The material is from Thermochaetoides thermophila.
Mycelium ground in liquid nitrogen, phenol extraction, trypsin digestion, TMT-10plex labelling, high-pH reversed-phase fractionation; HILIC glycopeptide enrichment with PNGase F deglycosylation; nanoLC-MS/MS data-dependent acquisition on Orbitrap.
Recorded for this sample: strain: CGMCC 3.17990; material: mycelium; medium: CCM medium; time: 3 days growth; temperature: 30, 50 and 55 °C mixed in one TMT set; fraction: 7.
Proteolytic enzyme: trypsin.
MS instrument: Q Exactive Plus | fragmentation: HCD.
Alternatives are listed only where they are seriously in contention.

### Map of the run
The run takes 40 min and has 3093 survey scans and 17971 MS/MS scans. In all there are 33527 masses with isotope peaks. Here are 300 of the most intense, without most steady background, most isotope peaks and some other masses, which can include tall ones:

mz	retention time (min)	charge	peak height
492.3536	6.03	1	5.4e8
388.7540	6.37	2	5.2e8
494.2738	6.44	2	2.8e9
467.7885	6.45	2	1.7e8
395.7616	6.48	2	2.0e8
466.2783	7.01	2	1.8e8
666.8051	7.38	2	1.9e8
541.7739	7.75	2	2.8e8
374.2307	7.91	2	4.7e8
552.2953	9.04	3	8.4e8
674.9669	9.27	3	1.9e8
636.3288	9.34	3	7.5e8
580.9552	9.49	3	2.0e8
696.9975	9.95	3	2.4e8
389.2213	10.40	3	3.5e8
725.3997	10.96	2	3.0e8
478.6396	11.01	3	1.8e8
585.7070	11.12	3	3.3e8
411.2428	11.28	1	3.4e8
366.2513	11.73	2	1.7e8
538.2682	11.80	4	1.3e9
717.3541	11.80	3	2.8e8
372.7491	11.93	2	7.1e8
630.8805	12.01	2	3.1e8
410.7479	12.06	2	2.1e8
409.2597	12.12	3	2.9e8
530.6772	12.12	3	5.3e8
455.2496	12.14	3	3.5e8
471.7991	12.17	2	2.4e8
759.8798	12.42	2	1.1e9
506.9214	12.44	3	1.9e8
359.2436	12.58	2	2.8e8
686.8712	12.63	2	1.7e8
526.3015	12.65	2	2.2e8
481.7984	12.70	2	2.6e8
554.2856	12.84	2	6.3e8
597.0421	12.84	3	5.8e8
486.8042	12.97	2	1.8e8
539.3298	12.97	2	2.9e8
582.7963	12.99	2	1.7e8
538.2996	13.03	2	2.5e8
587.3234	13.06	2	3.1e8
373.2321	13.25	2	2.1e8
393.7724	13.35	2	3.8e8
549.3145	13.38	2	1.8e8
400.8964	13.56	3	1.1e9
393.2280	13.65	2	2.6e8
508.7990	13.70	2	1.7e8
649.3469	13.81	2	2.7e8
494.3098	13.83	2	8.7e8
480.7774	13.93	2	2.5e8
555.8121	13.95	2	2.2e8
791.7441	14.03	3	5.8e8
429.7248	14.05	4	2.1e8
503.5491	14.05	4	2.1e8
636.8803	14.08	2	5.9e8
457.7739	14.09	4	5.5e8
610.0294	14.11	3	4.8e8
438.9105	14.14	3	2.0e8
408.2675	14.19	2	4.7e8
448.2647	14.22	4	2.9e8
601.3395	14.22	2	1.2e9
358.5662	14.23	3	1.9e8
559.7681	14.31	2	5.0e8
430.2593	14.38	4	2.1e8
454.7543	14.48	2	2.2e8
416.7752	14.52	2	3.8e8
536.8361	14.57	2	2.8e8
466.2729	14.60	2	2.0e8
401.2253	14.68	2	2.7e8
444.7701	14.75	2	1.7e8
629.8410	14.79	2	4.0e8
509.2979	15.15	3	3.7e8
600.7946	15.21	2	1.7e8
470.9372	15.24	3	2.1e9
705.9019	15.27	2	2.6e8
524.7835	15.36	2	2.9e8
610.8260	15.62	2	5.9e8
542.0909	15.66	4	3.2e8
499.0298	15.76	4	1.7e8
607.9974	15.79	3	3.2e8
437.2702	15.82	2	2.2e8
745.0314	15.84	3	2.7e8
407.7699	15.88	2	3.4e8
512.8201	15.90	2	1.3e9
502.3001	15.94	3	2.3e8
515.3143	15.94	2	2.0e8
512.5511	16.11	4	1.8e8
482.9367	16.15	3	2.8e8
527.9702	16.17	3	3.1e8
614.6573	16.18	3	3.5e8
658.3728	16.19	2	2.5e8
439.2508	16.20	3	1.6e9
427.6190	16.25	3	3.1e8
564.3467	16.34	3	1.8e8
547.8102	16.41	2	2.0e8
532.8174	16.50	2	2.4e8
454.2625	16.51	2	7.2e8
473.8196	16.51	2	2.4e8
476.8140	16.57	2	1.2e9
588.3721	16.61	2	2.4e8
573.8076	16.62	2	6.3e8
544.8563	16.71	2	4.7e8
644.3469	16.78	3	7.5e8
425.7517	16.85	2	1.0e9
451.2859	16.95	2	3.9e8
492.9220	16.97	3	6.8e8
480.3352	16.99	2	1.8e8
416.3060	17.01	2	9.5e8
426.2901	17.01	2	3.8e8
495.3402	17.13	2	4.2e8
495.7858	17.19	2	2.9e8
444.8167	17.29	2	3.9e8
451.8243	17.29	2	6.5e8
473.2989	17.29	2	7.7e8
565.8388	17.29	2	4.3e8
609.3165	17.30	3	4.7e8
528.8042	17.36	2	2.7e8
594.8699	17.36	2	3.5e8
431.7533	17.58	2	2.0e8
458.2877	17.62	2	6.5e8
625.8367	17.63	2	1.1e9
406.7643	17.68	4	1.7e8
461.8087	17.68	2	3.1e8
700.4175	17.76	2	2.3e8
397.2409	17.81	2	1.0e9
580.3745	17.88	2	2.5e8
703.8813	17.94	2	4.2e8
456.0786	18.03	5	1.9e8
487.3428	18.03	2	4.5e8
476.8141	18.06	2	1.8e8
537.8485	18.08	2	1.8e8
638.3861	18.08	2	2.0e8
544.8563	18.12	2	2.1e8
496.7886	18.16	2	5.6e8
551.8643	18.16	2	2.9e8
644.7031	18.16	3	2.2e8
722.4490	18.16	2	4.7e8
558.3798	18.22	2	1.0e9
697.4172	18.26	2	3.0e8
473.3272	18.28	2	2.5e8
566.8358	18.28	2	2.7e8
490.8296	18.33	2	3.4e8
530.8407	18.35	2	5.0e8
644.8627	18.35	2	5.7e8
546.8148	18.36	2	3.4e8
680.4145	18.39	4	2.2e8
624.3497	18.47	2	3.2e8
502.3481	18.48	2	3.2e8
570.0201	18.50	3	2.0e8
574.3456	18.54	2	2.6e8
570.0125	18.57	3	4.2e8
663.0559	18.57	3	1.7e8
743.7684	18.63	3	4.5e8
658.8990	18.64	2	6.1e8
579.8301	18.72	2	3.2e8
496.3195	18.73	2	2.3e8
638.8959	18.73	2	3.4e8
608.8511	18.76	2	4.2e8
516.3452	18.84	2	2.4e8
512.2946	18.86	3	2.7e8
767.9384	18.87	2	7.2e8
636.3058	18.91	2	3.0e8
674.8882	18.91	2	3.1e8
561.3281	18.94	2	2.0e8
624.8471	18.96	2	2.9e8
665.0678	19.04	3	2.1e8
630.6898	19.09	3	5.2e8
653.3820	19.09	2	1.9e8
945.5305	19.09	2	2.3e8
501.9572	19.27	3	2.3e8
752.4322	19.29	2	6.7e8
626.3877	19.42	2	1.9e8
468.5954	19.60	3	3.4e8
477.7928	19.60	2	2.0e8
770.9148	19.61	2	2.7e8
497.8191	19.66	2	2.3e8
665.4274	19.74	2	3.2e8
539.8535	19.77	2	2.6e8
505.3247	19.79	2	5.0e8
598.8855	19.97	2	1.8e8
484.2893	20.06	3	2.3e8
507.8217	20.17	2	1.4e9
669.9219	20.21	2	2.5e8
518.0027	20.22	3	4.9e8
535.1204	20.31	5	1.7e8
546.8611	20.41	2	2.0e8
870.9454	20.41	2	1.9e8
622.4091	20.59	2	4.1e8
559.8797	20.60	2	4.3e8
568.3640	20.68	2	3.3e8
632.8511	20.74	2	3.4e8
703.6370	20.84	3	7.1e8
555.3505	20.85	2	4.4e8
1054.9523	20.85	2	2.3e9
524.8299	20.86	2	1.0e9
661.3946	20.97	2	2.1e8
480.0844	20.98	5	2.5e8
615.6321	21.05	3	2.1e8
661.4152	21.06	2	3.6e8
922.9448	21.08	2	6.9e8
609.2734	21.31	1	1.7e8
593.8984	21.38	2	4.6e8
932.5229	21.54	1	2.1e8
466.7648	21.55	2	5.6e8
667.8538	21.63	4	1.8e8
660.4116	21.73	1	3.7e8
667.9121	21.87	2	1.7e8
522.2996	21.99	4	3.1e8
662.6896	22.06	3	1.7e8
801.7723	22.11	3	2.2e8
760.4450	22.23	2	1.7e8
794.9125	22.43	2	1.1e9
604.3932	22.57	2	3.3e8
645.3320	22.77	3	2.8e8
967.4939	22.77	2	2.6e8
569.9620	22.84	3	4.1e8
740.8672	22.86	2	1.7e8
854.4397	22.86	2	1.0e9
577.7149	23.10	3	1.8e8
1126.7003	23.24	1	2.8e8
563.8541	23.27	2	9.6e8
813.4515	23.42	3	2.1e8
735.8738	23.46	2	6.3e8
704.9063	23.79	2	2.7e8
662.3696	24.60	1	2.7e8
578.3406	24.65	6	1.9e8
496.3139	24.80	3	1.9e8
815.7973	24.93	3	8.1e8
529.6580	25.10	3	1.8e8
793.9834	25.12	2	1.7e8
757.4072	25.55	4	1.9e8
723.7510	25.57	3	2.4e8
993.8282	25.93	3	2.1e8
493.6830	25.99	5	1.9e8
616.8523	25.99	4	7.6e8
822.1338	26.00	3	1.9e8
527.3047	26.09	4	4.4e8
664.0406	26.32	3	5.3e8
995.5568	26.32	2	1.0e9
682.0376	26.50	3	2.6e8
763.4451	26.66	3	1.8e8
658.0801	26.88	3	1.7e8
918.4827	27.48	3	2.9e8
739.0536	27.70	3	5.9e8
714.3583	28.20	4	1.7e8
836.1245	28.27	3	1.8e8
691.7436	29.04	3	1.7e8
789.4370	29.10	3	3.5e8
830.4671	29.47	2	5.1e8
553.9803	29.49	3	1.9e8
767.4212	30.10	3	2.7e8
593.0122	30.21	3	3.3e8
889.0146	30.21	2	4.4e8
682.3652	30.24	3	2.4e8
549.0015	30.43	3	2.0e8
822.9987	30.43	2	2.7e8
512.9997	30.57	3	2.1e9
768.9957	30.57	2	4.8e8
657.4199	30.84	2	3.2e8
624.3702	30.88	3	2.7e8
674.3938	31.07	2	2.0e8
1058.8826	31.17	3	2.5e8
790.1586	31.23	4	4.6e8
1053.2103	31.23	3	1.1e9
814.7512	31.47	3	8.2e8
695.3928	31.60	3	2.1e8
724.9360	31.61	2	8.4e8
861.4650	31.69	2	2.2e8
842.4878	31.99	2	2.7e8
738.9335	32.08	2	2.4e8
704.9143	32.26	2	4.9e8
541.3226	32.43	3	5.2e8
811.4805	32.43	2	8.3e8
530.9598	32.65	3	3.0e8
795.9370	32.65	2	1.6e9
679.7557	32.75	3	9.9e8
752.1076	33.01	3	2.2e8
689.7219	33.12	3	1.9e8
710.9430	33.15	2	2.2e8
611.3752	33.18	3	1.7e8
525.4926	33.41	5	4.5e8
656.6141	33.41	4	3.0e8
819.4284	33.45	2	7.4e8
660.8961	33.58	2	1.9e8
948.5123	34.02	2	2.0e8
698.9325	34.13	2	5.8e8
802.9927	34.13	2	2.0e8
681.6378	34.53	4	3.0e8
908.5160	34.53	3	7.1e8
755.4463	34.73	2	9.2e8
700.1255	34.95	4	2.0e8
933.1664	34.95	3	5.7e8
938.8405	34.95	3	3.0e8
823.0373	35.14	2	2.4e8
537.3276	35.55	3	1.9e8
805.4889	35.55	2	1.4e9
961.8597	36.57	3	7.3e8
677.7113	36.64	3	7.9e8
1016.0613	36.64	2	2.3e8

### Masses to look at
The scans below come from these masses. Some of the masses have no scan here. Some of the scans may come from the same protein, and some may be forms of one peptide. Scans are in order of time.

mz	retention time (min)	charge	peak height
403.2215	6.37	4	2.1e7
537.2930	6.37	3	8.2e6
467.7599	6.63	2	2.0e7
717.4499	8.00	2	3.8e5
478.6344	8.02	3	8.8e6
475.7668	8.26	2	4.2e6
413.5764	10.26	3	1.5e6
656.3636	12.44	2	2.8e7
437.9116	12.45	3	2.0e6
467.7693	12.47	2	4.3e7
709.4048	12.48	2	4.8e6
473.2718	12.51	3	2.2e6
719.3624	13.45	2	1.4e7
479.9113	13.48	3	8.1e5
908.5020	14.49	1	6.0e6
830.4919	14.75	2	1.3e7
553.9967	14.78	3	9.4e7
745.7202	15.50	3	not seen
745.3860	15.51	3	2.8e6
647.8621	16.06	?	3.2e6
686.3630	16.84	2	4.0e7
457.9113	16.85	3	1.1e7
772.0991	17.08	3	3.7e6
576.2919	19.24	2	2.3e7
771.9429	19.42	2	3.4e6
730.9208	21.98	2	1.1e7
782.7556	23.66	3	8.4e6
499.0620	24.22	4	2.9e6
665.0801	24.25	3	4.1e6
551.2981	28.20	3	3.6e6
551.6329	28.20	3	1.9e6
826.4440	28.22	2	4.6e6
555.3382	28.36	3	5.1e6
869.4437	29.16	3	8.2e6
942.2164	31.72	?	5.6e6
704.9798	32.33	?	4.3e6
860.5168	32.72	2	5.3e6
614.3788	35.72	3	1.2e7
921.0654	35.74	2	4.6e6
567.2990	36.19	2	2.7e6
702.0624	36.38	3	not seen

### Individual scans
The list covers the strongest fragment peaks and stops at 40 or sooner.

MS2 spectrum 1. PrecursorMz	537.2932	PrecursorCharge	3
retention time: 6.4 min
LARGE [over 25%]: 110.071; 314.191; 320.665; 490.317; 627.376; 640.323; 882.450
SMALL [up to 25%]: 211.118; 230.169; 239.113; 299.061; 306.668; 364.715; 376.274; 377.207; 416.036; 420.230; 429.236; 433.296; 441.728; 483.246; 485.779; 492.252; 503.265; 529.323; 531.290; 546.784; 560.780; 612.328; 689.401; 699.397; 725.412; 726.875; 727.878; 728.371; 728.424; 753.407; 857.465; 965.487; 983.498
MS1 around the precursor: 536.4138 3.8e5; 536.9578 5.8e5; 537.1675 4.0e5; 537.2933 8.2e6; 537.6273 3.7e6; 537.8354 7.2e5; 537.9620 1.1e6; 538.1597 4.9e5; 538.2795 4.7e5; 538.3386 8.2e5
Possible peptides:
#1 (tmt)-EGSHIETHGGK(tmt) (0.99)
Protein: Nicotinate-nucleotide pyrophosphorylase [carboxylating] (CTHT_0014810, G0S1U1, Chaetomium thermophilum)
Peak identities: y1 +K(tmt) 376.27, y2 +G 433.30, y3 +G 490.32, y4 +H 627.38, y4++ 314.19, y5 +T 728.42, y5++ 364.72, y6 +E 857.47, y6++ 429.24, y7++ +I 485.78, b3 +(tmt)-EGS 503.27, b4 +H 640.32, b4++ 320.67, b5 +I 753.41, b5++ 377.21, b6 +E 882.45, b6++ 441.73, b7 +T 983.50, b7++ 492.25, b8++ +H 560.78, y6-H2O++ 420.23, b7-H2O 965.49, b7-H2O++ 483.25, a4 612.33, a5 725.41, precursor-H2O+++ 531.29, int. TH-CO 211.12, int. TH 239.11, H immonium 110.07, cleaved tag 230.17

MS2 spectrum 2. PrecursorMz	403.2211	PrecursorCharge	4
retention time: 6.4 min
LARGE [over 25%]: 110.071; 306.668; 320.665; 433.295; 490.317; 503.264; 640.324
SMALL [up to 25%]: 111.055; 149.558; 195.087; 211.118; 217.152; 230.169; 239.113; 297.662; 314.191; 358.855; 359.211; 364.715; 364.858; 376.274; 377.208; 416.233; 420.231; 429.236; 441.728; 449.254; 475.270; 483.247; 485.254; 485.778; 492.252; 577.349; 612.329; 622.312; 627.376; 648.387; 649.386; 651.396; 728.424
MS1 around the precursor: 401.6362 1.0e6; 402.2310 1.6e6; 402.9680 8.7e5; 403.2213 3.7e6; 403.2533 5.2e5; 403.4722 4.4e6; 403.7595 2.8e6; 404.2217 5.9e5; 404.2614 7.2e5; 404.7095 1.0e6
Same neutral mass as scan 1, at another charge and at about the same time. Shared peaks include that scan's y2, y3, y4, y4++, y5, y5++, y6++ and y7++.
Possible peptides:
#1 (tmt)-EGSHIETHGGK(tmt) (0.99)
Protein: Nicotinate-nucleotide pyrophosphorylase [carboxylating] (CTHT_0014810, G0S1U1, Chaetomium thermophilum)
Peak identities: y1 +K(tmt) 376.27, y2 +G 433.30, y2++ 217.15, y3 +G 490.32, y4 +H 627.38, y4++ 314.19, y5 +T 728.42, y5++ 364.72, y6++ +E 429.24, y7++ +I 485.78, b1 +(tmt)-E 359.21, b2 +G 416.23, b3 +S 503.26, b4 +H 640.32, b4++ 320.67, b5++ +I 377.21, b6++ +E 441.73, b7++ +T 492.25, y6-H2O++ 420.23, b3-H2O 485.25, b4-H2O 622.31, b7-H2O++ 483.25, a3 475.27, a4 612.33, int. HG 195.09, int. TH-CO 211.12, int. TH 239.11, H immonium 110.07, cleaved tag 230.17

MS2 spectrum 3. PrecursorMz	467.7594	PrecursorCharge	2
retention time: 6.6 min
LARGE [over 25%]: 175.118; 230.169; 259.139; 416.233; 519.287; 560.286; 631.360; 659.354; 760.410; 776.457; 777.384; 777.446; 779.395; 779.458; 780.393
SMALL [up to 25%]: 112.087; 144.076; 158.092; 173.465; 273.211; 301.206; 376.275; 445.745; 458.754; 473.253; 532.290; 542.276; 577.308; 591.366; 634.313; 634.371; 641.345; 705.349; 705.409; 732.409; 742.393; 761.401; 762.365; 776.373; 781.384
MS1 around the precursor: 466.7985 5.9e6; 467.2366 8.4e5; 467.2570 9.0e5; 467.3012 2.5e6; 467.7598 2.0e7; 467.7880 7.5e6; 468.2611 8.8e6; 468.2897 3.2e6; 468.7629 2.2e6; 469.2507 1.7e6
Possible peptides:
#1 (tmt)-ADGSVTR (0.99)
Protein: Nicotinate-nucleotide pyrophosphorylase [carboxylating] (CTHT_0014810, G0S1U1, Chaetomium thermophilum)
Peak identities: y1 +R 175.12, y5 519.29, y6 +D 634.31, b1 +(tmt)-A 301.21, b2 +D 416.23, b3 +G 473.25, b4 +S 560.29, b5 +V 659.35, y1-NH3 158.09, y2-NH3 259.14, b4-H2O 542.28, b5-H2O 641.35, b6-H2O 742.39, a1 273.21, a4 532.29, a5 631.36, precursor-H2O++ 458.75, R-NH3 immonium 112.09, cleaved tag 230.17

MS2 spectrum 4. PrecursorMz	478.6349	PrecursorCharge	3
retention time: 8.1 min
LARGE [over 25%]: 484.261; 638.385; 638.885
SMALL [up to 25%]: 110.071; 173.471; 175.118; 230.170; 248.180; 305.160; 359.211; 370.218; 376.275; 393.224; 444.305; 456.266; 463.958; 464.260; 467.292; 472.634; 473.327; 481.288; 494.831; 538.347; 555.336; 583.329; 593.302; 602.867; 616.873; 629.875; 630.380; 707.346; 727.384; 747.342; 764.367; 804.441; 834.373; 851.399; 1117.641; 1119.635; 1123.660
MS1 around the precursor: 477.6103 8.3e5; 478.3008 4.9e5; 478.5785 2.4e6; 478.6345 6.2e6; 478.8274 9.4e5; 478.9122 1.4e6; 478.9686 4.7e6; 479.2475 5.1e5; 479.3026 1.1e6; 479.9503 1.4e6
Possible peptides:
#1 (tmt)-ESTGK(tmt)PK(tmt) (0.90)
Protein: BTB domain-containing protein (CTHT_0050450, G0SD17, Chaetomium thermophilum)
Peak identities: y1 +K(tmt) 376.28, y2 +P 473.33, y4++ +GK(tmt) 444.31, y5++ +T 494.83, y6++ +S 538.35, b1 +(tmt)-E 359.21, b5++ 481.29, precursor-H2O+++ 472.63, cleaved tag 230.17

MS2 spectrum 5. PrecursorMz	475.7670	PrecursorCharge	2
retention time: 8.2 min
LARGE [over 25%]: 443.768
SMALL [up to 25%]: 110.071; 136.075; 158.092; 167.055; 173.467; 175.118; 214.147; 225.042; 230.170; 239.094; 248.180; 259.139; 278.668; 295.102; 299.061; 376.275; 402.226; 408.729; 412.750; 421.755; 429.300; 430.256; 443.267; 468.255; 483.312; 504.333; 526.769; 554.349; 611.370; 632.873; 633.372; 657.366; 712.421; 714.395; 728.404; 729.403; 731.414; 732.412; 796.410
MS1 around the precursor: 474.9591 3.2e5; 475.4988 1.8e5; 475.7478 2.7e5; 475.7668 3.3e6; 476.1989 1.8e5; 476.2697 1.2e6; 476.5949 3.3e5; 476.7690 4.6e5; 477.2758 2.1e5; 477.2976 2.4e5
Possible peptides:
#1 (tmt)-GM(ox)LAGTR (0.60)
#2 anything else (0.40)
Protein: Nicotinate-nucleotide pyrophosphorylase [carboxylating] (CTHT_0014810, G0S1U1, Chaetomium thermophilum), if the peptide is right
Peak identities: y1 +R 175.12, y1-NH3 158.09, y2-NH3 259.14, b3-CH4SO 483.31, b4-CH4SO 554.35, b5-CH4SO 611.37, b5-H2O 657.37, b6-CH4SO 712.42, precursor-CH4SO++ 443.77, cleaved tag 230.17

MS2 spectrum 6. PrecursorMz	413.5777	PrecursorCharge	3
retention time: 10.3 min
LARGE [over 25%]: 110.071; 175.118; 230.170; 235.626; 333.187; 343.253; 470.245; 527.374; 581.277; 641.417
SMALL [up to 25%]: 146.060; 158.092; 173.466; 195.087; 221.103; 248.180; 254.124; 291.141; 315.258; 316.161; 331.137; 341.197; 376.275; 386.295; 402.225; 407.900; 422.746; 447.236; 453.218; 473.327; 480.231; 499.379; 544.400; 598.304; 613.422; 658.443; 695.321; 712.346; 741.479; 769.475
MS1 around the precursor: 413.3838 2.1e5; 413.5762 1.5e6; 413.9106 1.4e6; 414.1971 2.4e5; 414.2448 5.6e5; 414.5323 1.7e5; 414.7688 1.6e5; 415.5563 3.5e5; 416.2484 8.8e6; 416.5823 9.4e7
Possible peptides:
#1 (tmt)-IALNQHGTR (0.99)
Protein: Pumilio domain-containing protein (CTHT_0002090, G0RZ87, Chaetomium thermophilum)
Peak identities: y1 +R 175.12, y3 +GT 333.19, y4 +H 470.25, y4++ 235.63, y5 +Q 598.30, y6 +N 712.35, b1 +(tmt)-I 343.25, b3 +AL 527.37, b4 +N 641.42, b5 +Q 769.48, y1-NH3 158.09, y3-NH3 316.16, y4-NH3 453.22, y5-NH3 581.28, y5-NH3++ 291.14, y6-NH3 695.32, a1 315.26, a2 386.30, a3 499.38, a4 613.42, a5 741.48, precursor-NH3+++ 407.90, int. HG 195.09, H immonium 110.07, cleaved tag 230.17

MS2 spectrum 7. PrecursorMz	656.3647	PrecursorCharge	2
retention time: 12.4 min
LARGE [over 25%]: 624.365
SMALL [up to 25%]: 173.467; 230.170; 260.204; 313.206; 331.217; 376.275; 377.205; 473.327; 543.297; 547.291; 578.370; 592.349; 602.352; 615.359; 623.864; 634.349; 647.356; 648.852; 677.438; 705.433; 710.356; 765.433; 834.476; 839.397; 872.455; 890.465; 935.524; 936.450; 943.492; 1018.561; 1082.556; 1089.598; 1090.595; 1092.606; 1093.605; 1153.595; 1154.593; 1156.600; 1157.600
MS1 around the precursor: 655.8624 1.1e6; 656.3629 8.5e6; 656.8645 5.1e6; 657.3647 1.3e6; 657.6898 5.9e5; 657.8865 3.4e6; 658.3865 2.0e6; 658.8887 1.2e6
Possible peptides:
#1 (tmt)-M(ox)TEITDK(tmt) (0.90)
Protein: RuvB-like helicase (CTHT_0006820, G0RYI5, Chaetomium thermophilum)
Peak identities: y1 +K(tmt) 376.28, y3 +TD 592.35, y4 +I 705.43, y5 +E 834.48, y6 +T 935.52, b1 +(tmt)-M(ox) 377.21, b6 936.45, b3-CH4SO 543.30, b6-CH4SO 872.46, precursor-CH4SO++ 624.37, precursor-H2O++ 647.36, cleaved tag 230.17

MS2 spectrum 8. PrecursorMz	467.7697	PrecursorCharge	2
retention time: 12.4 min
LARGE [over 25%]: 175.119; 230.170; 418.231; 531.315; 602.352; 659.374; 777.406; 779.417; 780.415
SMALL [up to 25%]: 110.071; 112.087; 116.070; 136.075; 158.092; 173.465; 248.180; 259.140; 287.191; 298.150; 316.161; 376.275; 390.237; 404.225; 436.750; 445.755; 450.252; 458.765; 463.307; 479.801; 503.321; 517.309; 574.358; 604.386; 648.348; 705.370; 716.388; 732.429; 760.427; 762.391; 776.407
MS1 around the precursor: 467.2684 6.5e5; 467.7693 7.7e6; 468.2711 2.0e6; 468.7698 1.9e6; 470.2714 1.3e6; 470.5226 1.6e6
Possible peptides:
#1 (tmt)-GMLAGTR (0.99)
Protein: Nicotinate-nucleotide pyrophosphorylase [carboxylating] (CTHT_0014810, G0S1U1, Chaetomium thermophilum)
Peak identities: y1 +R 175.12, y4 +AGT 404.23, y5 +L 517.31, y6 +M 648.35, b1 +(tmt)-G 287.19, b2 +M 418.23, b3 +L 531.32, b4 +A 602.35, b5 +G 659.37, b6 +T 760.43, y1-NH3 158.09, y2-NH3 259.14, y3-NH3 316.16, a2 390.24, a3 503.32, a4 574.36, a6 732.43, precursor-H2O++ 458.77, R-NH3 immonium 112.09, cleaved tag 230.17

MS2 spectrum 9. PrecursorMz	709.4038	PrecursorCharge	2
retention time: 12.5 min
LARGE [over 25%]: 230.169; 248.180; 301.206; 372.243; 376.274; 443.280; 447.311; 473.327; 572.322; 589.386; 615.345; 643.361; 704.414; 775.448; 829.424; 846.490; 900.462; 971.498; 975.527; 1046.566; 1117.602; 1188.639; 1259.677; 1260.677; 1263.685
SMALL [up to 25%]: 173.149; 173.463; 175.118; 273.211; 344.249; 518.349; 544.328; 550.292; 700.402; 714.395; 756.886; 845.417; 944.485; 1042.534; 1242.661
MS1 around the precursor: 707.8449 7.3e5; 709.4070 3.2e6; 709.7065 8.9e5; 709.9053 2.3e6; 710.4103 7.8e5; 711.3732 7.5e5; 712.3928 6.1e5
Possible peptides:
#1 (tmt)-AAAEAADAAAK(tmt) (0.99)
Protein: Uncharacterized protein (CTHT_0005740, G0RY80, Chaetomium thermophilum)
Peak identities: y1 +K(tmt) 376.27, y2 +A 447.31, y3 +A 518.35, y4 +A 589.39, y5 +D 704.41, y6 +A 775.45, y7 +A 846.49, y8 +E 975.53, y9 +A 1046.57, y10 +A 1117.60, b1 +(tmt)-A 301.21, b2 +A 372.24, b3 +A 443.28, b4 +E 572.32, b5 +A 643.36, b6 +A 714.40, b7 +D 829.42, b8 +A 900.46, b9 +A 971.50, b10 +A 1042.53, a1 273.21, a2 344.25, a4 544.33, precursor-H2O++ 700.40, cleaved tag 230.17

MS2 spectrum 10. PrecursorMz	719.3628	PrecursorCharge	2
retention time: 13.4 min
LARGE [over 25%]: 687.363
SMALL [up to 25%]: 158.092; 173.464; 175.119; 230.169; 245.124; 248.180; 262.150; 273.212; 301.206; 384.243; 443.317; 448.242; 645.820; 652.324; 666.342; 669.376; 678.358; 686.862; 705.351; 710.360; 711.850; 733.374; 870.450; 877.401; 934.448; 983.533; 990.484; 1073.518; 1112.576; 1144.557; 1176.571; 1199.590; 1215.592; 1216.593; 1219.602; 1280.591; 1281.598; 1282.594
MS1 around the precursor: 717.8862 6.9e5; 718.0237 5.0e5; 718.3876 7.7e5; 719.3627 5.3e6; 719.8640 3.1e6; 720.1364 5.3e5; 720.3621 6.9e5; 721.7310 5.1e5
Possible peptides:
#1 (tmt)-AM(ox)LGDSNLESR (0.99)
Protein: Nicotinate-nucleotide pyrophosphorylase [carboxylating] (CTHT_0014810, G0S1U1, Chaetomium thermophilum)
Peak identities: y1 +R 175.12, y2 +S 262.15, y6 705.35, y8 +GD 877.40, y9 +L 990.48, b1 +(tmt)-A 301.21, b2 +M(ox) 448.24, b5 +LGD 733.37, b7 +SN 934.45, b9 +LE 1176.57, y1-NH3 158.09, y2-NH3 245.12, y10-CH4SO 1073.52, b2-CH4SO 384.24, b5-CH4SO 669.38, b7-CH4SO 870.45, b8-CH4SO 983.53, b9-CH4SO 1112.58, a1 273.21, precursor-CH4SO++ 687.36, precursor-H2O++ 710.36, cleaved tag 230.17

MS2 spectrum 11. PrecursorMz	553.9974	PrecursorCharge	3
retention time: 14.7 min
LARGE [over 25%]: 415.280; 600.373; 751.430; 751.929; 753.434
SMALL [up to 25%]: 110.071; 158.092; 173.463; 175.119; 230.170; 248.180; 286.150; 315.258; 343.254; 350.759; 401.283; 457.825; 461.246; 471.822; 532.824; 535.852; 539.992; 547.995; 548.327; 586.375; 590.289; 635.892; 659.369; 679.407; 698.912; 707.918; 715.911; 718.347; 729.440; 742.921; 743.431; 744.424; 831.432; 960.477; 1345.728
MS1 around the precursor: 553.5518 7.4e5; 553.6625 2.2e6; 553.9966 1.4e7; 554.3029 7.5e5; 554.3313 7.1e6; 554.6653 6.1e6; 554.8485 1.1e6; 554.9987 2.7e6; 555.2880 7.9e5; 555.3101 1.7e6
Possible peptides:
#1 (tmt)-IK(tmt)EIQEASGAR (0.99)
Protein: Putative pab1-binding protein (CTHT_0061050, G0SF74, Chaetomium thermophilum)
Peak identities: y1 +R 175.12, y5 461.25, y6 +E 590.29, y7 +Q 718.35, y8 +I 831.43, y9 +E 960.48, y10++ +K(tmt) 659.37, b1 +(tmt)-I 343.25, b2++ +K(tmt) 350.76, b3++ +E 415.28, b4++ +I 471.82, b5++ +Q 535.85, b6++ +E 600.37, b7++ +A 635.89, b8++ +S 679.41, b9++ +G 707.92, b10++ +A 743.43, y1-NH3 158.09, y3-NH3 286.15, b9-H2O++ 698.91, a1 315.26, precursor-H2O+++ 548.00, precursor-NH3+++ 548.33, cleaved tag 230.17

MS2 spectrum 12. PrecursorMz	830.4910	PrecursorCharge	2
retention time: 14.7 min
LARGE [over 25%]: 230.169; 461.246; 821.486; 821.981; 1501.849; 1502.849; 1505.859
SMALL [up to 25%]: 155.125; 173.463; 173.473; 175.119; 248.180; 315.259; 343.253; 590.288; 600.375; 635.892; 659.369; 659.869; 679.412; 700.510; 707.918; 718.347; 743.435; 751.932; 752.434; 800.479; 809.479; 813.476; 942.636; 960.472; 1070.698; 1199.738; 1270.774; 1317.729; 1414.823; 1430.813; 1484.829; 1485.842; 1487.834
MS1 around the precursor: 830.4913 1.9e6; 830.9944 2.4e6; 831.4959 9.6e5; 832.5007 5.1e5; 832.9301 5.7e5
The same neutral mass as scan 11, at another charge and at about the same time. Recurring here: scan 11's b9++, b10++, y1, y5, y6, y7, y9 and y10++.
Possible peptides:
#1 (tmt)-IK(tmt)EIQEASGAR (0.99)
Protein: Putative pab1-binding protein (CTHT_0061050, G0SF74, Chaetomium thermophilum)
Peak identities: y1 +R 175.12, y5 461.25, y6 +E 590.29, y7 +Q 718.35, y9 +EI 960.47, y10 +K(tmt) 1317.73, y10++ 659.37, b1 +(tmt)-I 343.25, b2 +K(tmt) 700.51, b4 +EI 942.64, b5 +Q 1070.70, b6 +E 1199.74, b6++ 600.38, b7 +A 1270.77, b7++ 635.89, b8++ +S 679.41, b9 +G 1414.82, b9++ 707.92, b10++ +A 743.44, a1 315.26, precursor-H2O++ 821.49, precursor-NH3++ 821.98, cleaved tag 230.17, y10++ 13C 659.87

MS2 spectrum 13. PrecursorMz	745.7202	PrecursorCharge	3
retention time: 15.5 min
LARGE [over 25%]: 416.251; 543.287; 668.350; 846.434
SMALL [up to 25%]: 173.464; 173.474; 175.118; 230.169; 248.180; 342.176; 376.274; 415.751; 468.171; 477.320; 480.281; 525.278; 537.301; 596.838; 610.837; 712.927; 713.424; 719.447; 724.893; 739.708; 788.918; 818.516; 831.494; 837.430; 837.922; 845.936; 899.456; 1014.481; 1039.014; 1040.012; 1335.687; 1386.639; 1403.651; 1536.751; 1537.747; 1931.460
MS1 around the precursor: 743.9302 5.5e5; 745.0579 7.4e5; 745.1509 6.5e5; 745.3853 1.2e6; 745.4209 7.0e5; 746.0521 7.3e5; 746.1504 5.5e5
Possible peptides:
#1 (tmt)-K(tmt)EDQNFDLQDPSPSR picked at isotope +1 (0.99)
Protein: Uncharacterized protein (CTHT_0048240, G0SAY5, Chaetomium thermophilum)
Peak identities: y1 +R 175.12, y5 543.29, y8 +LQD 899.46, y9 +D 1014.48, y12 +QNF 1403.65, b3 +(tmt)-K(tmt)ED 831.49, b3++ 416.25, b4++ +Q 480.28, b5++ +N 537.30, b6++ +F 610.84, b7 +D 1335.69, b7++ 668.35, b8++ +L 724.89, b9++ +Q 788.92, b10++ +D 846.43, y3-NH3 342.18, y5-H2O 525.28, b10-H2O++ 837.43, b10-NH3++ 837.92, precursor-NH3+++ 739.71, cleaved tag 230.17

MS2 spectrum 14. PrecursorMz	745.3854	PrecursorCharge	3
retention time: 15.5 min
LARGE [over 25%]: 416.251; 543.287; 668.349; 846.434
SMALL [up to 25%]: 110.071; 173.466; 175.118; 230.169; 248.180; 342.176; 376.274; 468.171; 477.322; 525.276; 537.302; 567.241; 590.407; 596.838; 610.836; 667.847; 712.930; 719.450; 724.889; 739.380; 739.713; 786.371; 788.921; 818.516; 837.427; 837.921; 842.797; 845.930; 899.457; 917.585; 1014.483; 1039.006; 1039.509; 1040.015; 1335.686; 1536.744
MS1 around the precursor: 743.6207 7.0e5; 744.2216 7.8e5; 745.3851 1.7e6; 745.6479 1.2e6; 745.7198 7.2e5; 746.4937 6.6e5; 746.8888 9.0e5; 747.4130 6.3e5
Possible peptides:
#1 (tmt)-K(tmt)EDQNFDLQDPSPSR (0.99)
Protein: Uncharacterized protein (CTHT_0048240, G0SAY5, Chaetomium thermophilum)
Peak identities: y1 +R 175.12, y5 543.29, y7 +QD 786.37, y8 +L 899.46, y9 +D 1014.48, b3++ +(tmt)-K(tmt)ED 416.25, b5++ +QN 537.30, b6++ +F 610.84, b7 +D 1335.69, b7++ 668.35, b8++ +L 724.89, b9++ +Q 788.92, b10++ +D 846.43, y3-NH3 342.18, y5-H2O 525.28, b10-H2O++ 837.43, b10-NH3++ 837.92, precursor-H2O+++ 739.38, precursor-NH3+++ 739.71, cleaved tag 230.17

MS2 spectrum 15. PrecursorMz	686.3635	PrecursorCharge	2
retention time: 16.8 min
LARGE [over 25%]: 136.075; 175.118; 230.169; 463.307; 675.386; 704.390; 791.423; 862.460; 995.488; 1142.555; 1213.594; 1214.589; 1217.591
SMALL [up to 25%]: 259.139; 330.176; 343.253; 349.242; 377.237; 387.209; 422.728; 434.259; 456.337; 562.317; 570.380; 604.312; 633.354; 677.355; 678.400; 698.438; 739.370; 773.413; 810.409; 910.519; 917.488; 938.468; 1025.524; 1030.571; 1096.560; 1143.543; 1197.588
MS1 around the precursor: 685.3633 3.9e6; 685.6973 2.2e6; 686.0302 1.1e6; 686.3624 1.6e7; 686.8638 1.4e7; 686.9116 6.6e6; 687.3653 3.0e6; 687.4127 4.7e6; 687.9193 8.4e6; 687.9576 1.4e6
Possible peptides:
#1 (tmt)-FGGAAASAYATR (0.99)
Protein: Putative pab1-binding protein (CTHT_0061050, G0SF74, Chaetomium thermophilum)
Peak identities: y1 +R 175.12, y7 739.37, y8 +A 810.41, y10 +GA 938.47, y11 +G 995.49, b1 +(tmt)-F 377.24, b2 +G 434.26, b4 +GA 562.32, b5 +A 633.35, b6 +A 704.39, b7 +S 791.42, b8 +A 862.46, b9 +Y 1025.52, b10 +A 1096.56, y2-NH3 259.14, y3-NH3 330.18, b7-H2O 773.41, a1 349.24, precursor-H2O++ 677.36, Y immonium 136.08, cleaved tag 230.17
Apparently also in the isolation window: (tmt)-LLNQPDSK(tmt) [z=2] - b2 456.34, y2 463.31, b3 570.38, y4 675.39, b4 698.44, b6 910.52, y6 917.49, y7 1030.57

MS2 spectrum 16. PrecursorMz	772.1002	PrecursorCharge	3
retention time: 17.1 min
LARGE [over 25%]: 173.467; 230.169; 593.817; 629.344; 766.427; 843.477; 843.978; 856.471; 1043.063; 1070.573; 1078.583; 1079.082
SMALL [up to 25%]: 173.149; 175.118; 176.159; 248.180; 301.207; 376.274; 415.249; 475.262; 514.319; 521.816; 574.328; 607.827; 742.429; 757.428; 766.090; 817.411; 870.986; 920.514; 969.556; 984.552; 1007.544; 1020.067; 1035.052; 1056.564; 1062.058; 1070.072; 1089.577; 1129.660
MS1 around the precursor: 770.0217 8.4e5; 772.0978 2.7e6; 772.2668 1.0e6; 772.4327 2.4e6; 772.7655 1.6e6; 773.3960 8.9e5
Possible peptides: not identified

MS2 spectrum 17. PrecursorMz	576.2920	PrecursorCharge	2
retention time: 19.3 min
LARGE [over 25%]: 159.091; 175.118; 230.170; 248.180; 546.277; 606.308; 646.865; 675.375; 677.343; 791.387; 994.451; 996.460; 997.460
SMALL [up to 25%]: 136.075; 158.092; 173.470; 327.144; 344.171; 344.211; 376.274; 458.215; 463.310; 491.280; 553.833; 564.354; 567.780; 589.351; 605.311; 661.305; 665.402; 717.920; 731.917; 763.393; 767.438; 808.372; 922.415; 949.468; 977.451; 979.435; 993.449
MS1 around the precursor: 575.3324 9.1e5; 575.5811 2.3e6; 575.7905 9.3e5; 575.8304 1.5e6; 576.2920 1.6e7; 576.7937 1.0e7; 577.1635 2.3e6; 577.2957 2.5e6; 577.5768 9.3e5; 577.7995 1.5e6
Possible peptides:
#1 (tmt)-NFDANWR (0.99)
Protein: RNB domain-containing protein (CTHT_0027950, G0S7F4, Chaetomium thermophilum)
Peak identities: y1 +R 175.12, y4 +ANW 546.28, y5 +D 661.31, y6 +F 808.37, b1 +(tmt)-N 344.21, b2 +F 491.28, b3 +D 606.31, b4 +A 677.34, b5 +N 791.39, y1-NH3 158.09, y2-NH3 344.17, y3-NH3 458.22, a5 763.39, precursor-NH3++ 567.78, W immonium 159.09, cleaved tag 230.17

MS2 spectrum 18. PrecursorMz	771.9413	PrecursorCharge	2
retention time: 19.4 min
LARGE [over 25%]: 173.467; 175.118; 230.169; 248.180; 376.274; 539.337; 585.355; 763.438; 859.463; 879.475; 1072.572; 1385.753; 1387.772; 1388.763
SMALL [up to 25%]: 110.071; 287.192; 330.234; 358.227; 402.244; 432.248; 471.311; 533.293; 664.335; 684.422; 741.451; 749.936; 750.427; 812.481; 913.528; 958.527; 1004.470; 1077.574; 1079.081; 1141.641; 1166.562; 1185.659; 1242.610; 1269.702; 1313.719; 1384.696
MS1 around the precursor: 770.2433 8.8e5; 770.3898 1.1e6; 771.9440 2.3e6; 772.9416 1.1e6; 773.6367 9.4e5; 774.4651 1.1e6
Possible peptides:
#1 (tmt)-GALNVGATVEQVR (0.99)
Protein: Carboxymuconolactone decarboxylase-like domain-containing protein (CTHT_0068010, G0SGY5, Chaetomium thermophilum)
Peak identities: y1 +R 175.12, y3 +QV 402.24, y8 859.46, y9 +V 958.53, y10 +N 1072.57, y11 +L 1185.66, b1 +(tmt)-G 287.19, b2 +A 358.23, b3 +L 471.31, b4 +N 585.36, b5 +V 684.42, b6 +G 741.45, b7 +A 812.48, b8 +T 913.53, b10 +VE 1141.64, b11 +Q 1269.70, a2 330.23, cleaved tag 230.17

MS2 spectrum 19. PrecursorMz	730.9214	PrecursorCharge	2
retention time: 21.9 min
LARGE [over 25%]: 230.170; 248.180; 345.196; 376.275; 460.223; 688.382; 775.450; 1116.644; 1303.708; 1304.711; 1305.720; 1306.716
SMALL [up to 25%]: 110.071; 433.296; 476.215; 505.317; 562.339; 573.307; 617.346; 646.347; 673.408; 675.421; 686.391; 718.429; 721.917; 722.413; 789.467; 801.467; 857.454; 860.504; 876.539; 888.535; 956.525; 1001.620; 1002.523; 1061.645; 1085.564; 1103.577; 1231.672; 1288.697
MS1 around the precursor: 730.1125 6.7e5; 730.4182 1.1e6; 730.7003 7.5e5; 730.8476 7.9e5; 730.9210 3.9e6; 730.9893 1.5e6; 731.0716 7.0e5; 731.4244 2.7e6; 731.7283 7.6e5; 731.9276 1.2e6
Possible peptides:
#1 (tmt)-N(deam)DILGNVEK(tmt) (0.99)
Protein: Putative glycolipid transporter protein (CTHT_0030870, G0S465, Chaetomium thermophilum)
Peak identities: y1 +K(tmt) 376.28, y2 +E 505.32, y4 +NV 718.43, y5 +G 775.45, y6 +L 888.54, y7 +I 1001.62, y8 +D 1116.64, b1 +(tmt)-N(deam) 345.20, b2 +D 460.22, b3 +I 573.31, b4 +L 686.39, b6 +GN 857.45, b7 +V 956.53, b8 +E 1085.56, precursor-H2O++ 721.92, precursor-NH3++ 722.41, cleaved tag 230.17

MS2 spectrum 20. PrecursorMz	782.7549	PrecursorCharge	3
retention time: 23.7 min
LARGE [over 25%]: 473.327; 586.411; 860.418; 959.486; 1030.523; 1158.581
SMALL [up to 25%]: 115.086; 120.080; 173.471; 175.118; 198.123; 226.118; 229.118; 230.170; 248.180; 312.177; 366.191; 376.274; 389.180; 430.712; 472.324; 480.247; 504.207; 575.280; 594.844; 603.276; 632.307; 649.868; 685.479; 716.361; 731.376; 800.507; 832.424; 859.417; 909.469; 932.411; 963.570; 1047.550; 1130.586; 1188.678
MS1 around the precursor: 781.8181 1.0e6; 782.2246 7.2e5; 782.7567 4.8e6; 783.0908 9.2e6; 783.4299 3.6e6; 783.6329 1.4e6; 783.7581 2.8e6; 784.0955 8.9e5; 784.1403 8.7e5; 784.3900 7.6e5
Possible peptides:
#1 (tmt)-SEGEVEVAQPQYDVLPK(tmt) (0.99)
Protein: 40S ribosomal protein s5-like protein (CTHT_0015350, G0S1Z0, Chaetomium thermophilum)
Peak identities: y1 +K(tmt) 376.27, y2 +P 473.33, y3 +L 586.41, y4 +V 685.48, y5 +D 800.51, y6 +Y 963.57, y8 +PQ 1188.68, y8++ 594.84, b4 632.31, b5 +V 731.38, b6 +E 860.42, b7 +V 959.49, b8 +A 1030.52, b9 +Q 1158.58, y9-H2O++ 649.87, a6 832.42, a9 1130.59, int. QP-CO 198.12, int. QP 226.12, int. EV 229.12, int. PQY 389.18, int. PQYD 504.21, int. PQYDV 603.28, int. PQYDVL 716.36, cleaved tag 230.17

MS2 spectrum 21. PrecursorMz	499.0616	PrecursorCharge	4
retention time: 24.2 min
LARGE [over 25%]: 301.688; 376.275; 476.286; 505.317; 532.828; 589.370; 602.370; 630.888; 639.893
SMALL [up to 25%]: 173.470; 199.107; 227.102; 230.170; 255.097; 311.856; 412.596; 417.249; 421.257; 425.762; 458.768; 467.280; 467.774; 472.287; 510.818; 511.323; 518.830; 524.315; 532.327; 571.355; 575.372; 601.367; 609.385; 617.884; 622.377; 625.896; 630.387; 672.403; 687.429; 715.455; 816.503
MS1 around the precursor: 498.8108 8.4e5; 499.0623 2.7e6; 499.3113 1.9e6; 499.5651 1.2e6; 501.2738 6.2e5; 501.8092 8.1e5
Possible peptides: no reliable match

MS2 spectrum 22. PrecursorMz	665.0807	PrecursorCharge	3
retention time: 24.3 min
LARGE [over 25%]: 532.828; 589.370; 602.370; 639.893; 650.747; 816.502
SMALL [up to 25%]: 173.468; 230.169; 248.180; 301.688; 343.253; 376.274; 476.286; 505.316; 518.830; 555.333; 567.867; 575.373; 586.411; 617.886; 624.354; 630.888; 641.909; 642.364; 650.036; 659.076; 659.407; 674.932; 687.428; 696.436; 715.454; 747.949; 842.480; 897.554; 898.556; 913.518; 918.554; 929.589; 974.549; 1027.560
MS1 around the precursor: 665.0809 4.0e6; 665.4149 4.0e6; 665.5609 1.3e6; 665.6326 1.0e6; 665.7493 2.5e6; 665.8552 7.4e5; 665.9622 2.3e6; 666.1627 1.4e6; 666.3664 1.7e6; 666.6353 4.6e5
Possible peptides: unassigned

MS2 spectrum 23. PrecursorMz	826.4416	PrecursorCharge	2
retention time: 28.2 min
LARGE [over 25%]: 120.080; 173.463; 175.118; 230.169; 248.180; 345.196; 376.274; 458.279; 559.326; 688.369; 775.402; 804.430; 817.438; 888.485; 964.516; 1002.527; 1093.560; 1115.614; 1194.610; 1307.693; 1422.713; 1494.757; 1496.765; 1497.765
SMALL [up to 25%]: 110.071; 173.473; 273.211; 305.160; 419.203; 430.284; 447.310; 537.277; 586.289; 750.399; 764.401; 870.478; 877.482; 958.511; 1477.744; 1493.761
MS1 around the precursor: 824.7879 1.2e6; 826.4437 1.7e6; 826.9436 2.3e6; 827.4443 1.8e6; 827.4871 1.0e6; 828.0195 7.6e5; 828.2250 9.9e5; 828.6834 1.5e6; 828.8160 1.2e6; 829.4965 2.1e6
Possible peptides:
#1 (tmt)-DLTESLNITNFR (0.99)
Protein: Uncharacterized protein (CTHT_0005110, G0RY21, Chaetomium thermophilum)
Peak identities: y1 +R 175.12, y4 +TNF 537.28, y6 +NI 764.40, y7 +L 877.48, y8 +S 964.52, y9 +E 1093.56, y10 +T 1194.61, y11 +L 1307.69, b1 +(tmt)-D 345.20, b2 +L 458.28, b3 +T 559.33, b4 +E 688.37, b5 +S 775.40, b6 +L 888.49, b7 +N 1002.53, b8 +I 1115.61, y2-NH3 305.16, y3-NH3 419.20, b6-H2O 870.48, a2 430.28, precursor-H2O++ 817.44, F immonium 120.08, cleaved tag 230.17

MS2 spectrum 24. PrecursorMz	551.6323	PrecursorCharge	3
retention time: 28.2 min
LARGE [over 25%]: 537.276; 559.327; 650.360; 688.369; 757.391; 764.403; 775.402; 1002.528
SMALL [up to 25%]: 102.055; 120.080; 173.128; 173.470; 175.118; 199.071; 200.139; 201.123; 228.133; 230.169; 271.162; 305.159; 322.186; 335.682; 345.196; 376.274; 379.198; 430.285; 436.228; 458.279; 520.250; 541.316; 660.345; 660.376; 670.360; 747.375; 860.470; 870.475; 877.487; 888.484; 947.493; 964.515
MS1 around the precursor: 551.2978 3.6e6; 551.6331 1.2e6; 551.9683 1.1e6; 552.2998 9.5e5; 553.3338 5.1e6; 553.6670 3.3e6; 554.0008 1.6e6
Possible peptides:
#1 (tmt)-DLTESLNITNFR picked at isotope +1 (0.99)
Protein: Uncharacterized protein (CTHT_0005110, G0RY21, Chaetomium thermophilum)
Peak identities: y1 +R 175.12, y2 +F 322.19, y3 +N 436.23, y4 +T 537.28, y5 +I 650.36, y6 +N 764.40, y7 +L 877.49, y8 +S 964.52, b1 +(tmt)-D 345.20, b2 +L 458.28, b3 +T 559.33, b4 +E 688.37, b5 +S 775.40, b6 +L 888.48, b7 +N 1002.53, y2-NH3 305.16, y4-NH3 520.25, y6-NH3 747.38, y8-NH3 947.49, b3-H2O 541.32, b4-H2O 670.36, b5-H2O 757.39, b6-H2O 870.48, a2 430.29, a4 660.38, int. SL-CO 173.13, int. LN-CO 200.14, int. SL 201.12, int. LN 228.13, E immonium 102.06, F immonium 120.08, cleaved tag 230.17

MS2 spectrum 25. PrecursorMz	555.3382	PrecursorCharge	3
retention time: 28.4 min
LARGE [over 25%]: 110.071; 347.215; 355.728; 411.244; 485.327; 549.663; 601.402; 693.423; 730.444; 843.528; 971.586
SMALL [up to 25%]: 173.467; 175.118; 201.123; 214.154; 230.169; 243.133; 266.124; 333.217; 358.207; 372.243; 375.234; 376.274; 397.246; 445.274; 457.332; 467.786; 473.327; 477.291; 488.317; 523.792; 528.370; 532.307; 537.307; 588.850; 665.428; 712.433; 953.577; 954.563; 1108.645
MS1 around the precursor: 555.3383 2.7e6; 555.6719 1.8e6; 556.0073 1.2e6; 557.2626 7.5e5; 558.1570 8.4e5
Possible peptides:
#1 (tmt)-AALAHQLELLSIR (0.99)
Protein: Mitochondrial division protein 1 (CTHT_0034530, G0S6D5, Chaetomium thermophilum)
Peak identities: y1 +R 175.12, y3 +SI 375.23, y4 +L 488.32, y5 +L 601.40, y6 +E 730.44, y7 +L 843.53, y8 +Q 971.59, y9 +H 1108.65, b2 +(tmt)-AA 372.24, b3 +L 485.33, b5 +AH 693.42, b5++ 347.22, b6++ +Q 411.24, b7++ +L 467.79, b8++ +E 532.31, b9++ +L 588.85, y3-NH3 358.21, y6-H2O 712.43, y8-H2O 953.58, y8-NH3 954.56, y8-H2O++ 477.29, b8-NH3++ 523.79, a3 457.33, a5 665.43, precursor-NH3+++ 549.66, int. LS 201.12, int. LE 243.13, int. HQ 266.12, H immonium 110.07, cleaved tag 230.17

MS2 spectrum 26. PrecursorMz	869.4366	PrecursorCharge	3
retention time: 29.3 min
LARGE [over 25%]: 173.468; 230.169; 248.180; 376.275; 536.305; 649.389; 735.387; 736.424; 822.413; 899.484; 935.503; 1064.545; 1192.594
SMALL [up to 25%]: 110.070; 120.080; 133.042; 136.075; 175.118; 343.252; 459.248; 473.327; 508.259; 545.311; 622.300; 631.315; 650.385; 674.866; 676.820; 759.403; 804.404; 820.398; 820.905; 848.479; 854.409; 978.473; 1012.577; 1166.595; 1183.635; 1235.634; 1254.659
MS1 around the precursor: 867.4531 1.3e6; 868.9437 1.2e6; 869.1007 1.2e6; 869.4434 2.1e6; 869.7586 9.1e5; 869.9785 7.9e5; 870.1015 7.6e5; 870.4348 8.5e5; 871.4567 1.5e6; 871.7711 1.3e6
Possible peptides:
#1 (tmt)-YN(deam)NLSLEQC(cam)AGNIYSLC(cam)K(tmt) (0.95)
Protein: Pumilio domain-containing protein (CTHT_0002090, G0RZ87, Chaetomium thermophilum)
Peak identities: y1 +K(tmt) 376.28, y2 +C(cam) 536.31, y3 +L 649.39, y4 +S 736.42, y5 +Y 899.48, y6 +I 1012.58, y8 +GN 1183.64, y9 +A 1254.66, b2 +(tmt)-YN(deam) 508.26, b3 +N 622.30, b4 +L 735.39, b5 +S 822.41, b6 +L 935.50, b7 +E 1064.55, b8 +Q 1192.59, y8-NH3 1166.60, b5-H2O 804.40, C(cam) immonium 133.04, Y immonium 136.08, cleaved tag 230.17

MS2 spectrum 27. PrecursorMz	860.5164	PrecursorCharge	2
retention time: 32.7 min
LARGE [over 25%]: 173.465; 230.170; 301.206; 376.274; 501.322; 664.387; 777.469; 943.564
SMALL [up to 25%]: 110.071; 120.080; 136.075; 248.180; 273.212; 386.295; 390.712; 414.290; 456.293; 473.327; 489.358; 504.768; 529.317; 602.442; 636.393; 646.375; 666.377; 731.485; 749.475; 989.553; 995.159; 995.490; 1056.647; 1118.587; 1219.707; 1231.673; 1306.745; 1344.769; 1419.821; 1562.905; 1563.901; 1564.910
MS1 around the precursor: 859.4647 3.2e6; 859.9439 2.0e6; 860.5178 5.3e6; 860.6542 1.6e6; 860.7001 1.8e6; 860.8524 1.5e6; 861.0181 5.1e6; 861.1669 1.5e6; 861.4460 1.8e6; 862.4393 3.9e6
Possible peptides:
#1 (tmt)-ALSYLPDELLK(tmt) (0.99)
Protein: Mitochondrial division protein 1 (CTHT_0034530, G0S6D5, Chaetomium thermophilum)
Peak identities: y1 +K(tmt) 376.27, y2 +L 489.36, y3 +L 602.44, y4 +E 731.49, y6 +PD 943.56, y7 +L 1056.65, y8 +Y 1219.71, y9 +S 1306.75, y10 +L 1419.82, b1 +(tmt)-A 301.21, b2 +L 414.29, b3 +S 501.32, b4 +Y 664.39, b5 +L 777.47, b7 +PD 989.55, b8 +E 1118.59, b9 +L 1231.67, b10 +L 1344.77, b4-H2O 646.38, a1 273.21, a2 386.30, a3 473.33, a4 636.39, a5 749.48, Y immonium 136.08, cleaved tag 230.17

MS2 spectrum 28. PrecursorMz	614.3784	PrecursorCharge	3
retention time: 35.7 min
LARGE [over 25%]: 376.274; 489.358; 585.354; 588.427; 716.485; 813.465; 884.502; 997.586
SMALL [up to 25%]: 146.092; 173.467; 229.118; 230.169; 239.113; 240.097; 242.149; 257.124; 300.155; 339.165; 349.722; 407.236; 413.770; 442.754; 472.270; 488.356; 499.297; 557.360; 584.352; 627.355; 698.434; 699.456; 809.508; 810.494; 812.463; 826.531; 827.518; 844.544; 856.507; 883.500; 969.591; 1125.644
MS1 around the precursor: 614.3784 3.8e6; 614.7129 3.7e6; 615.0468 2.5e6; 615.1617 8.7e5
Possible peptides:
#1 (tmt)-GAGGLLDAIQQVLK(tmt) (0.99)
Protein: Glutamate decarboxylase-like protein (CTHT_0017170, G0S2G7, Chaetomium thermophilum)
Peak identities: y1 +K(tmt) 376.27, y2 +L 489.36, y3 +V 588.43, y4 +Q 716.49, y5 +Q 844.54, b4 472.27, b5 +L 585.35, b6 +L 698.43, b7 +D 813.47, b8 +A 884.50, b9 +I 997.59, b10 +Q 1125.64, y4-NH3 699.46, y5-NH3 827.52, a5 557.36, a8 856.51, a9 969.59, int. LD 229.12, int. IQ 242.15, int. QQ 257.12, int. LDA 300.16, cleaved tag 230.17

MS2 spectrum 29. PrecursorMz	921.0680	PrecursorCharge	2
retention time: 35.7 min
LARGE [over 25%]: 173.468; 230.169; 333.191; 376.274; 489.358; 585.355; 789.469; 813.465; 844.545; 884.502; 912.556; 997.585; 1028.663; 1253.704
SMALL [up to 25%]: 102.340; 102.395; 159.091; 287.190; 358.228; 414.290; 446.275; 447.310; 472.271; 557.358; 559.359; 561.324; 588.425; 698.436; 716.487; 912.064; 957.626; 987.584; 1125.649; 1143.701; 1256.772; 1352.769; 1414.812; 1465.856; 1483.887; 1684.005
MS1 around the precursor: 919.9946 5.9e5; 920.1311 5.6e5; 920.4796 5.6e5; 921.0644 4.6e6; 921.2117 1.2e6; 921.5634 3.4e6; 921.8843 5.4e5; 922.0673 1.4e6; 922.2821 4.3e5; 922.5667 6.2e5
Same neutral mass as scan 28, in a different charge state and at about the same time. The peaks in common include scan 28's b8, b9, b10, y1, y2, y3, y4 and y5.
Possible peptides:
#1 (tmt)-GAGGLLDAIQQVLK(tmt) (0.99)
Protein: Glutamate decarboxylase-like protein (CTHT_0017170, G0S2G7, Chaetomium thermophilum)
Peak identities: y1 +K(tmt) 376.27, y2 +L 489.36, y3 +V 588.43, y4 +Q 716.49, y5 +Q 844.55, y6 +I 957.63, y7 +A 1028.66, y8 +D 1143.70, y9 +L 1256.77, y12 +GGL 1483.89, b1 +(tmt)-G 287.19, b2 +A 358.23, b4 +GG 472.27, b5 +L 585.36, b6 +L 698.44, b7 +D 813.47, b8 +A 884.50, b9 +I 997.59, b10 +Q 1125.65, b11 +Q 1253.70, b12 +V 1352.77, b13 +L 1465.86, a5 557.36, precursor-H2O++ 912.06, precursor-NH3++ 912.56, cleaved tag 230.17

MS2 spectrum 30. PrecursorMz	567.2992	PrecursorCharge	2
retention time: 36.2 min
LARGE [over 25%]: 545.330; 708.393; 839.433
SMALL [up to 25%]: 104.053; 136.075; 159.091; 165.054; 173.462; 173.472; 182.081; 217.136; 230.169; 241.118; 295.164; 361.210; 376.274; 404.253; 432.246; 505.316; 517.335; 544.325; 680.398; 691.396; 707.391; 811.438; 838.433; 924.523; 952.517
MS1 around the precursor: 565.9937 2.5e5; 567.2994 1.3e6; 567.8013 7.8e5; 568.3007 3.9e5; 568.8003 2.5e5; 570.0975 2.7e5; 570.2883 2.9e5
Possible peptides:
#1 (tmt)-MALYMLY (0.99)
Protein: Putative pab1-binding protein (CTHT_0061050, G0SF74, Chaetomium thermophilum)
Peak identities: y1 +Y 182.08, y2 +L 295.16, b1 +(tmt)-M 361.21, b2 +A 432.25, b3 +L 545.33, b4 +Y 708.39, b5 +M 839.43, b6 +L 952.52, a2 404.25, a3 517.34, a4 680.40, a5 811.44, a6 924.52, M immonium 104.05, Y immonium 136.08, cleaved tag 230.17

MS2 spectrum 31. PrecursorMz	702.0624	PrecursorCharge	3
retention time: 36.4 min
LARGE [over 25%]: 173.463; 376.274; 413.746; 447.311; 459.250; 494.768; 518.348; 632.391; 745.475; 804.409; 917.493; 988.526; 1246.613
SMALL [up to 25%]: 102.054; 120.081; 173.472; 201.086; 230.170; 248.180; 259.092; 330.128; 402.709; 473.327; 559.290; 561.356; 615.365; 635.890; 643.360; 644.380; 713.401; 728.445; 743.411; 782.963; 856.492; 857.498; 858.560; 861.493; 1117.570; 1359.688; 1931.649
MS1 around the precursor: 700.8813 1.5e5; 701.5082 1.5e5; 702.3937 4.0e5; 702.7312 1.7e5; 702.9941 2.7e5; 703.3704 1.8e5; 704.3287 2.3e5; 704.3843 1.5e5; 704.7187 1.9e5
Possible peptides:
#1 (tmt)-TIAEC(cam)LAEELINAAK(tmt) (0.99)
Protein: 40S ribosomal protein s5-like protein (CTHT_0015350, G0S1Z0, Chaetomium thermophilum)
Peak identities: y1 +K(tmt) 376.27, y2 +A 447.31, y3 +A 518.35, y4 +N 632.39, y5 +I 745.48, y6 +L 858.56, b4 644.38, b5 +C(cam) 804.41, b6 +L 917.49, b7 +A 988.53, b8 +E 1117.57, b9 +E 1246.61, b10 +L 1359.69, y4-NH3 615.37, y5-NH3 728.45, int. AE 201.09, int. EE 259.09, int. AEE 330.13, E immonium 102.05, cleaved tag 230.17

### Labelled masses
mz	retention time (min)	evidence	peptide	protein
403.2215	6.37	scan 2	(tmt)-EGSHIETHGGK(tmt)	Nicotinate-nucleotide pyrophosphorylase [carboxylating] (G0S1U1)
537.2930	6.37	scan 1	(tmt)-EGSHIETHGGK(tmt)	Nicotinate-nucleotide pyrophosphorylase [carboxylating] (G0S1U1)
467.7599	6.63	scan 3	(tmt)-ADGSVTR	Nicotinate-nucleotide pyrophosphorylase [carboxylating] (G0S1U1)
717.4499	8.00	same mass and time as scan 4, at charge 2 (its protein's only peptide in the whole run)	(tmt)-ESTGK(tmt)PK(tmt)	BTB domain-containing protein (G0SD17) (rests on one peptide)
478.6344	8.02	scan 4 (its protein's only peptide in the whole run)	(tmt)-ESTGK(tmt)PK(tmt)	BTB domain-containing protein (G0SD17) (rests on one peptide)
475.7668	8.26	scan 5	(tmt)-GM(ox)LAGTR (uncertain)	Nicotinate-nucleotide pyrophosphorylase [carboxylating] (G0S1U1), if the peptide is right
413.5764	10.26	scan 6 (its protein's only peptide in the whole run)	(tmt)-IALNQHGTR	Pumilio domain-containing protein (G0RZ87) (rests on one peptide)
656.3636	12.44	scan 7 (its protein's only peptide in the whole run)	(tmt)-M(ox)TEITDK(tmt)	RuvB-like helicase (G0RYI5) (rests on one peptide)
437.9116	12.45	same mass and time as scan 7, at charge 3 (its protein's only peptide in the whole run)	(tmt)-M(ox)TEITDK(tmt)	RuvB-like helicase (G0RYI5) (rests on one peptide)
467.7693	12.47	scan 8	(tmt)-GMLAGTR	Nicotinate-nucleotide pyrophosphorylase [carboxylating] (G0S1U1)
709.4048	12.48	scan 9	(tmt)-AAAEAADAAAK(tmt)	Uncharacterized protein (G0RY80)
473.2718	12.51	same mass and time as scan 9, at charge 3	(tmt)-AAAEAADAAAK(tmt)	Uncharacterized protein (G0RY80)
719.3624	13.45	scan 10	(tmt)-AM(ox)LGDSNLESR	Nicotinate-nucleotide pyrophosphorylase [carboxylating] (G0S1U1)
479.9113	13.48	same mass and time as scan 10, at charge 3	(tmt)-AM(ox)LGDSNLESR	Nicotinate-nucleotide pyrophosphorylase [carboxylating] (G0S1U1)
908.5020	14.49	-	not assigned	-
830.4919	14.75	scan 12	(tmt)-IK(tmt)EIQEASGAR	Putative pab1-binding protein (G0SF74)
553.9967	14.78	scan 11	(tmt)-IK(tmt)EIQEASGAR	Putative pab1-binding protein (G0SF74)
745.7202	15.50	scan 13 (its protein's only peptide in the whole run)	(tmt)-K(tmt)EDQNFDLQDPSPSR picked at isotope +1	Uncharacterized protein (G0SAY5) (rests on one peptide)
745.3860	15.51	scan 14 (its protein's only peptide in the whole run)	(tmt)-K(tmt)EDQNFDLQDPSPSR	Uncharacterized protein (G0SAY5) (rests on one peptide)
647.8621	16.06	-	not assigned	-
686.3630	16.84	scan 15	(tmt)-FGGAAASAYATR	Putative pab1-binding protein (G0SF74)
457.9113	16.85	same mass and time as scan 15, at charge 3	(tmt)-FGGAAASAYATR	Putative pab1-binding protein (G0SF74)
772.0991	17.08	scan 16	not assigned	-
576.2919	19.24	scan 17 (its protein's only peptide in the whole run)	(tmt)-NFDANWR	RNB domain-containing protein (G0S7F4) (rests on one peptide)
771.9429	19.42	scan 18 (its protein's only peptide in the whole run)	(tmt)-GALNVGATVEQVR	Carboxymuconolactone decarboxylase-like domain-containing protein (G0SGY5) (rests on one peptide)
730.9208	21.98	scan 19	(tmt)-N(deam)DILGNVEK(tmt)	Putative glycolipid transporter protein (G0S465)
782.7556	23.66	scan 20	(tmt)-SEGEVEVAQPQYDVLPK(tmt)	40S ribosomal protein s5-like protein (G0S1Z0)
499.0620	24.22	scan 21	not assigned	-
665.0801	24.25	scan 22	not assigned	-
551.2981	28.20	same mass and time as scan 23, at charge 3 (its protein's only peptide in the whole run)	(tmt)-DLTESLNITNFR	Uncharacterized protein (G0RY21) (rests on one peptide)
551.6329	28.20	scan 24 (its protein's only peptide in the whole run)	(tmt)-DLTESLNITNFR picked at isotope +1	Uncharacterized protein (G0RY21) (rests on one peptide)
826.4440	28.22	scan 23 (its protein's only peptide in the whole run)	(tmt)-DLTESLNITNFR	Uncharacterized protein (G0RY21) (rests on one peptide)
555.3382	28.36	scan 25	(tmt)-AALAHQLELLSIR	Mitochondrial division protein 1 (G0S6D5)
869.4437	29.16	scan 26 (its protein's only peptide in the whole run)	(tmt)-YN(deam)NLSLEQC(cam)AGNIYSLC(cam)K(tmt)	Pumilio domain-containing protein (G0RZ87) (rests on one peptide)
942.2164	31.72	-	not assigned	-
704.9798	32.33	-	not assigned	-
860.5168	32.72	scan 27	(tmt)-ALSYLPDELLK(tmt)	Mitochondrial division protein 1 (G0S6D5)
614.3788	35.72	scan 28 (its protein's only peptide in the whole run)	(tmt)-GAGGLLDAIQQVLK(tmt)	Glutamate decarboxylase-like protein (G0S2G7) (rests on one peptide)
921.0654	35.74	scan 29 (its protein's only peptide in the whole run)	(tmt)-GAGGLLDAIQQVLK(tmt)	Glutamate decarboxylase-like protein (G0S2G7) (rests on one peptide)
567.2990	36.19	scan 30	(tmt)-MALYMLY	Putative pab1-binding protein (G0SF74)
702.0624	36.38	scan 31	(tmt)-TIAEC(cam)LAEELINAAK(tmt)	40S ribosomal protein s5-like protein (G0S1Z0)

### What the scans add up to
- Scans 1, 2, 3, 8 and 10: 4 peptides of Nicotinate-nucleotide pyrophosphorylase [carboxylating] (CTHT_0014810, G0S1U1, Chaetomium thermophilum). These scans cover residues 453-459, 488-498, 969-979 and 1027-1033 of its 1194 residues. Scan 5 may belong here too.
- Scans 6 and 26: 2 peptides of Pumilio domain-containing protein (CTHT_0002090, G0RZ87, Chaetomium thermophilum). These scans cover residues 586-603 and 673-681 of its 1033 residues.
- Scans 11, 12, 15 and 30: 3 peptides of Putative pab1-binding protein (CTHT_0061050, G0SF74, Chaetomium thermophilum). These scans cover residues 230-240, 284-295 and 468-474 of its 484 residues.
- Scans 20 and 31: 2 peptides of 40S ribosomal protein s5-like protein (CTHT_0015350, G0S1Z0, Chaetomium thermophilum). These scans cover residues 2-18 and 176-190 of its 212 residues.
- Scans 25 and 27: 2 peptides of Mitochondrial division protein 1 (CTHT_0034530, G0S6D5, Chaetomium thermophilum). These scans cover residues 217-227 and 289-301 of its 774 residues.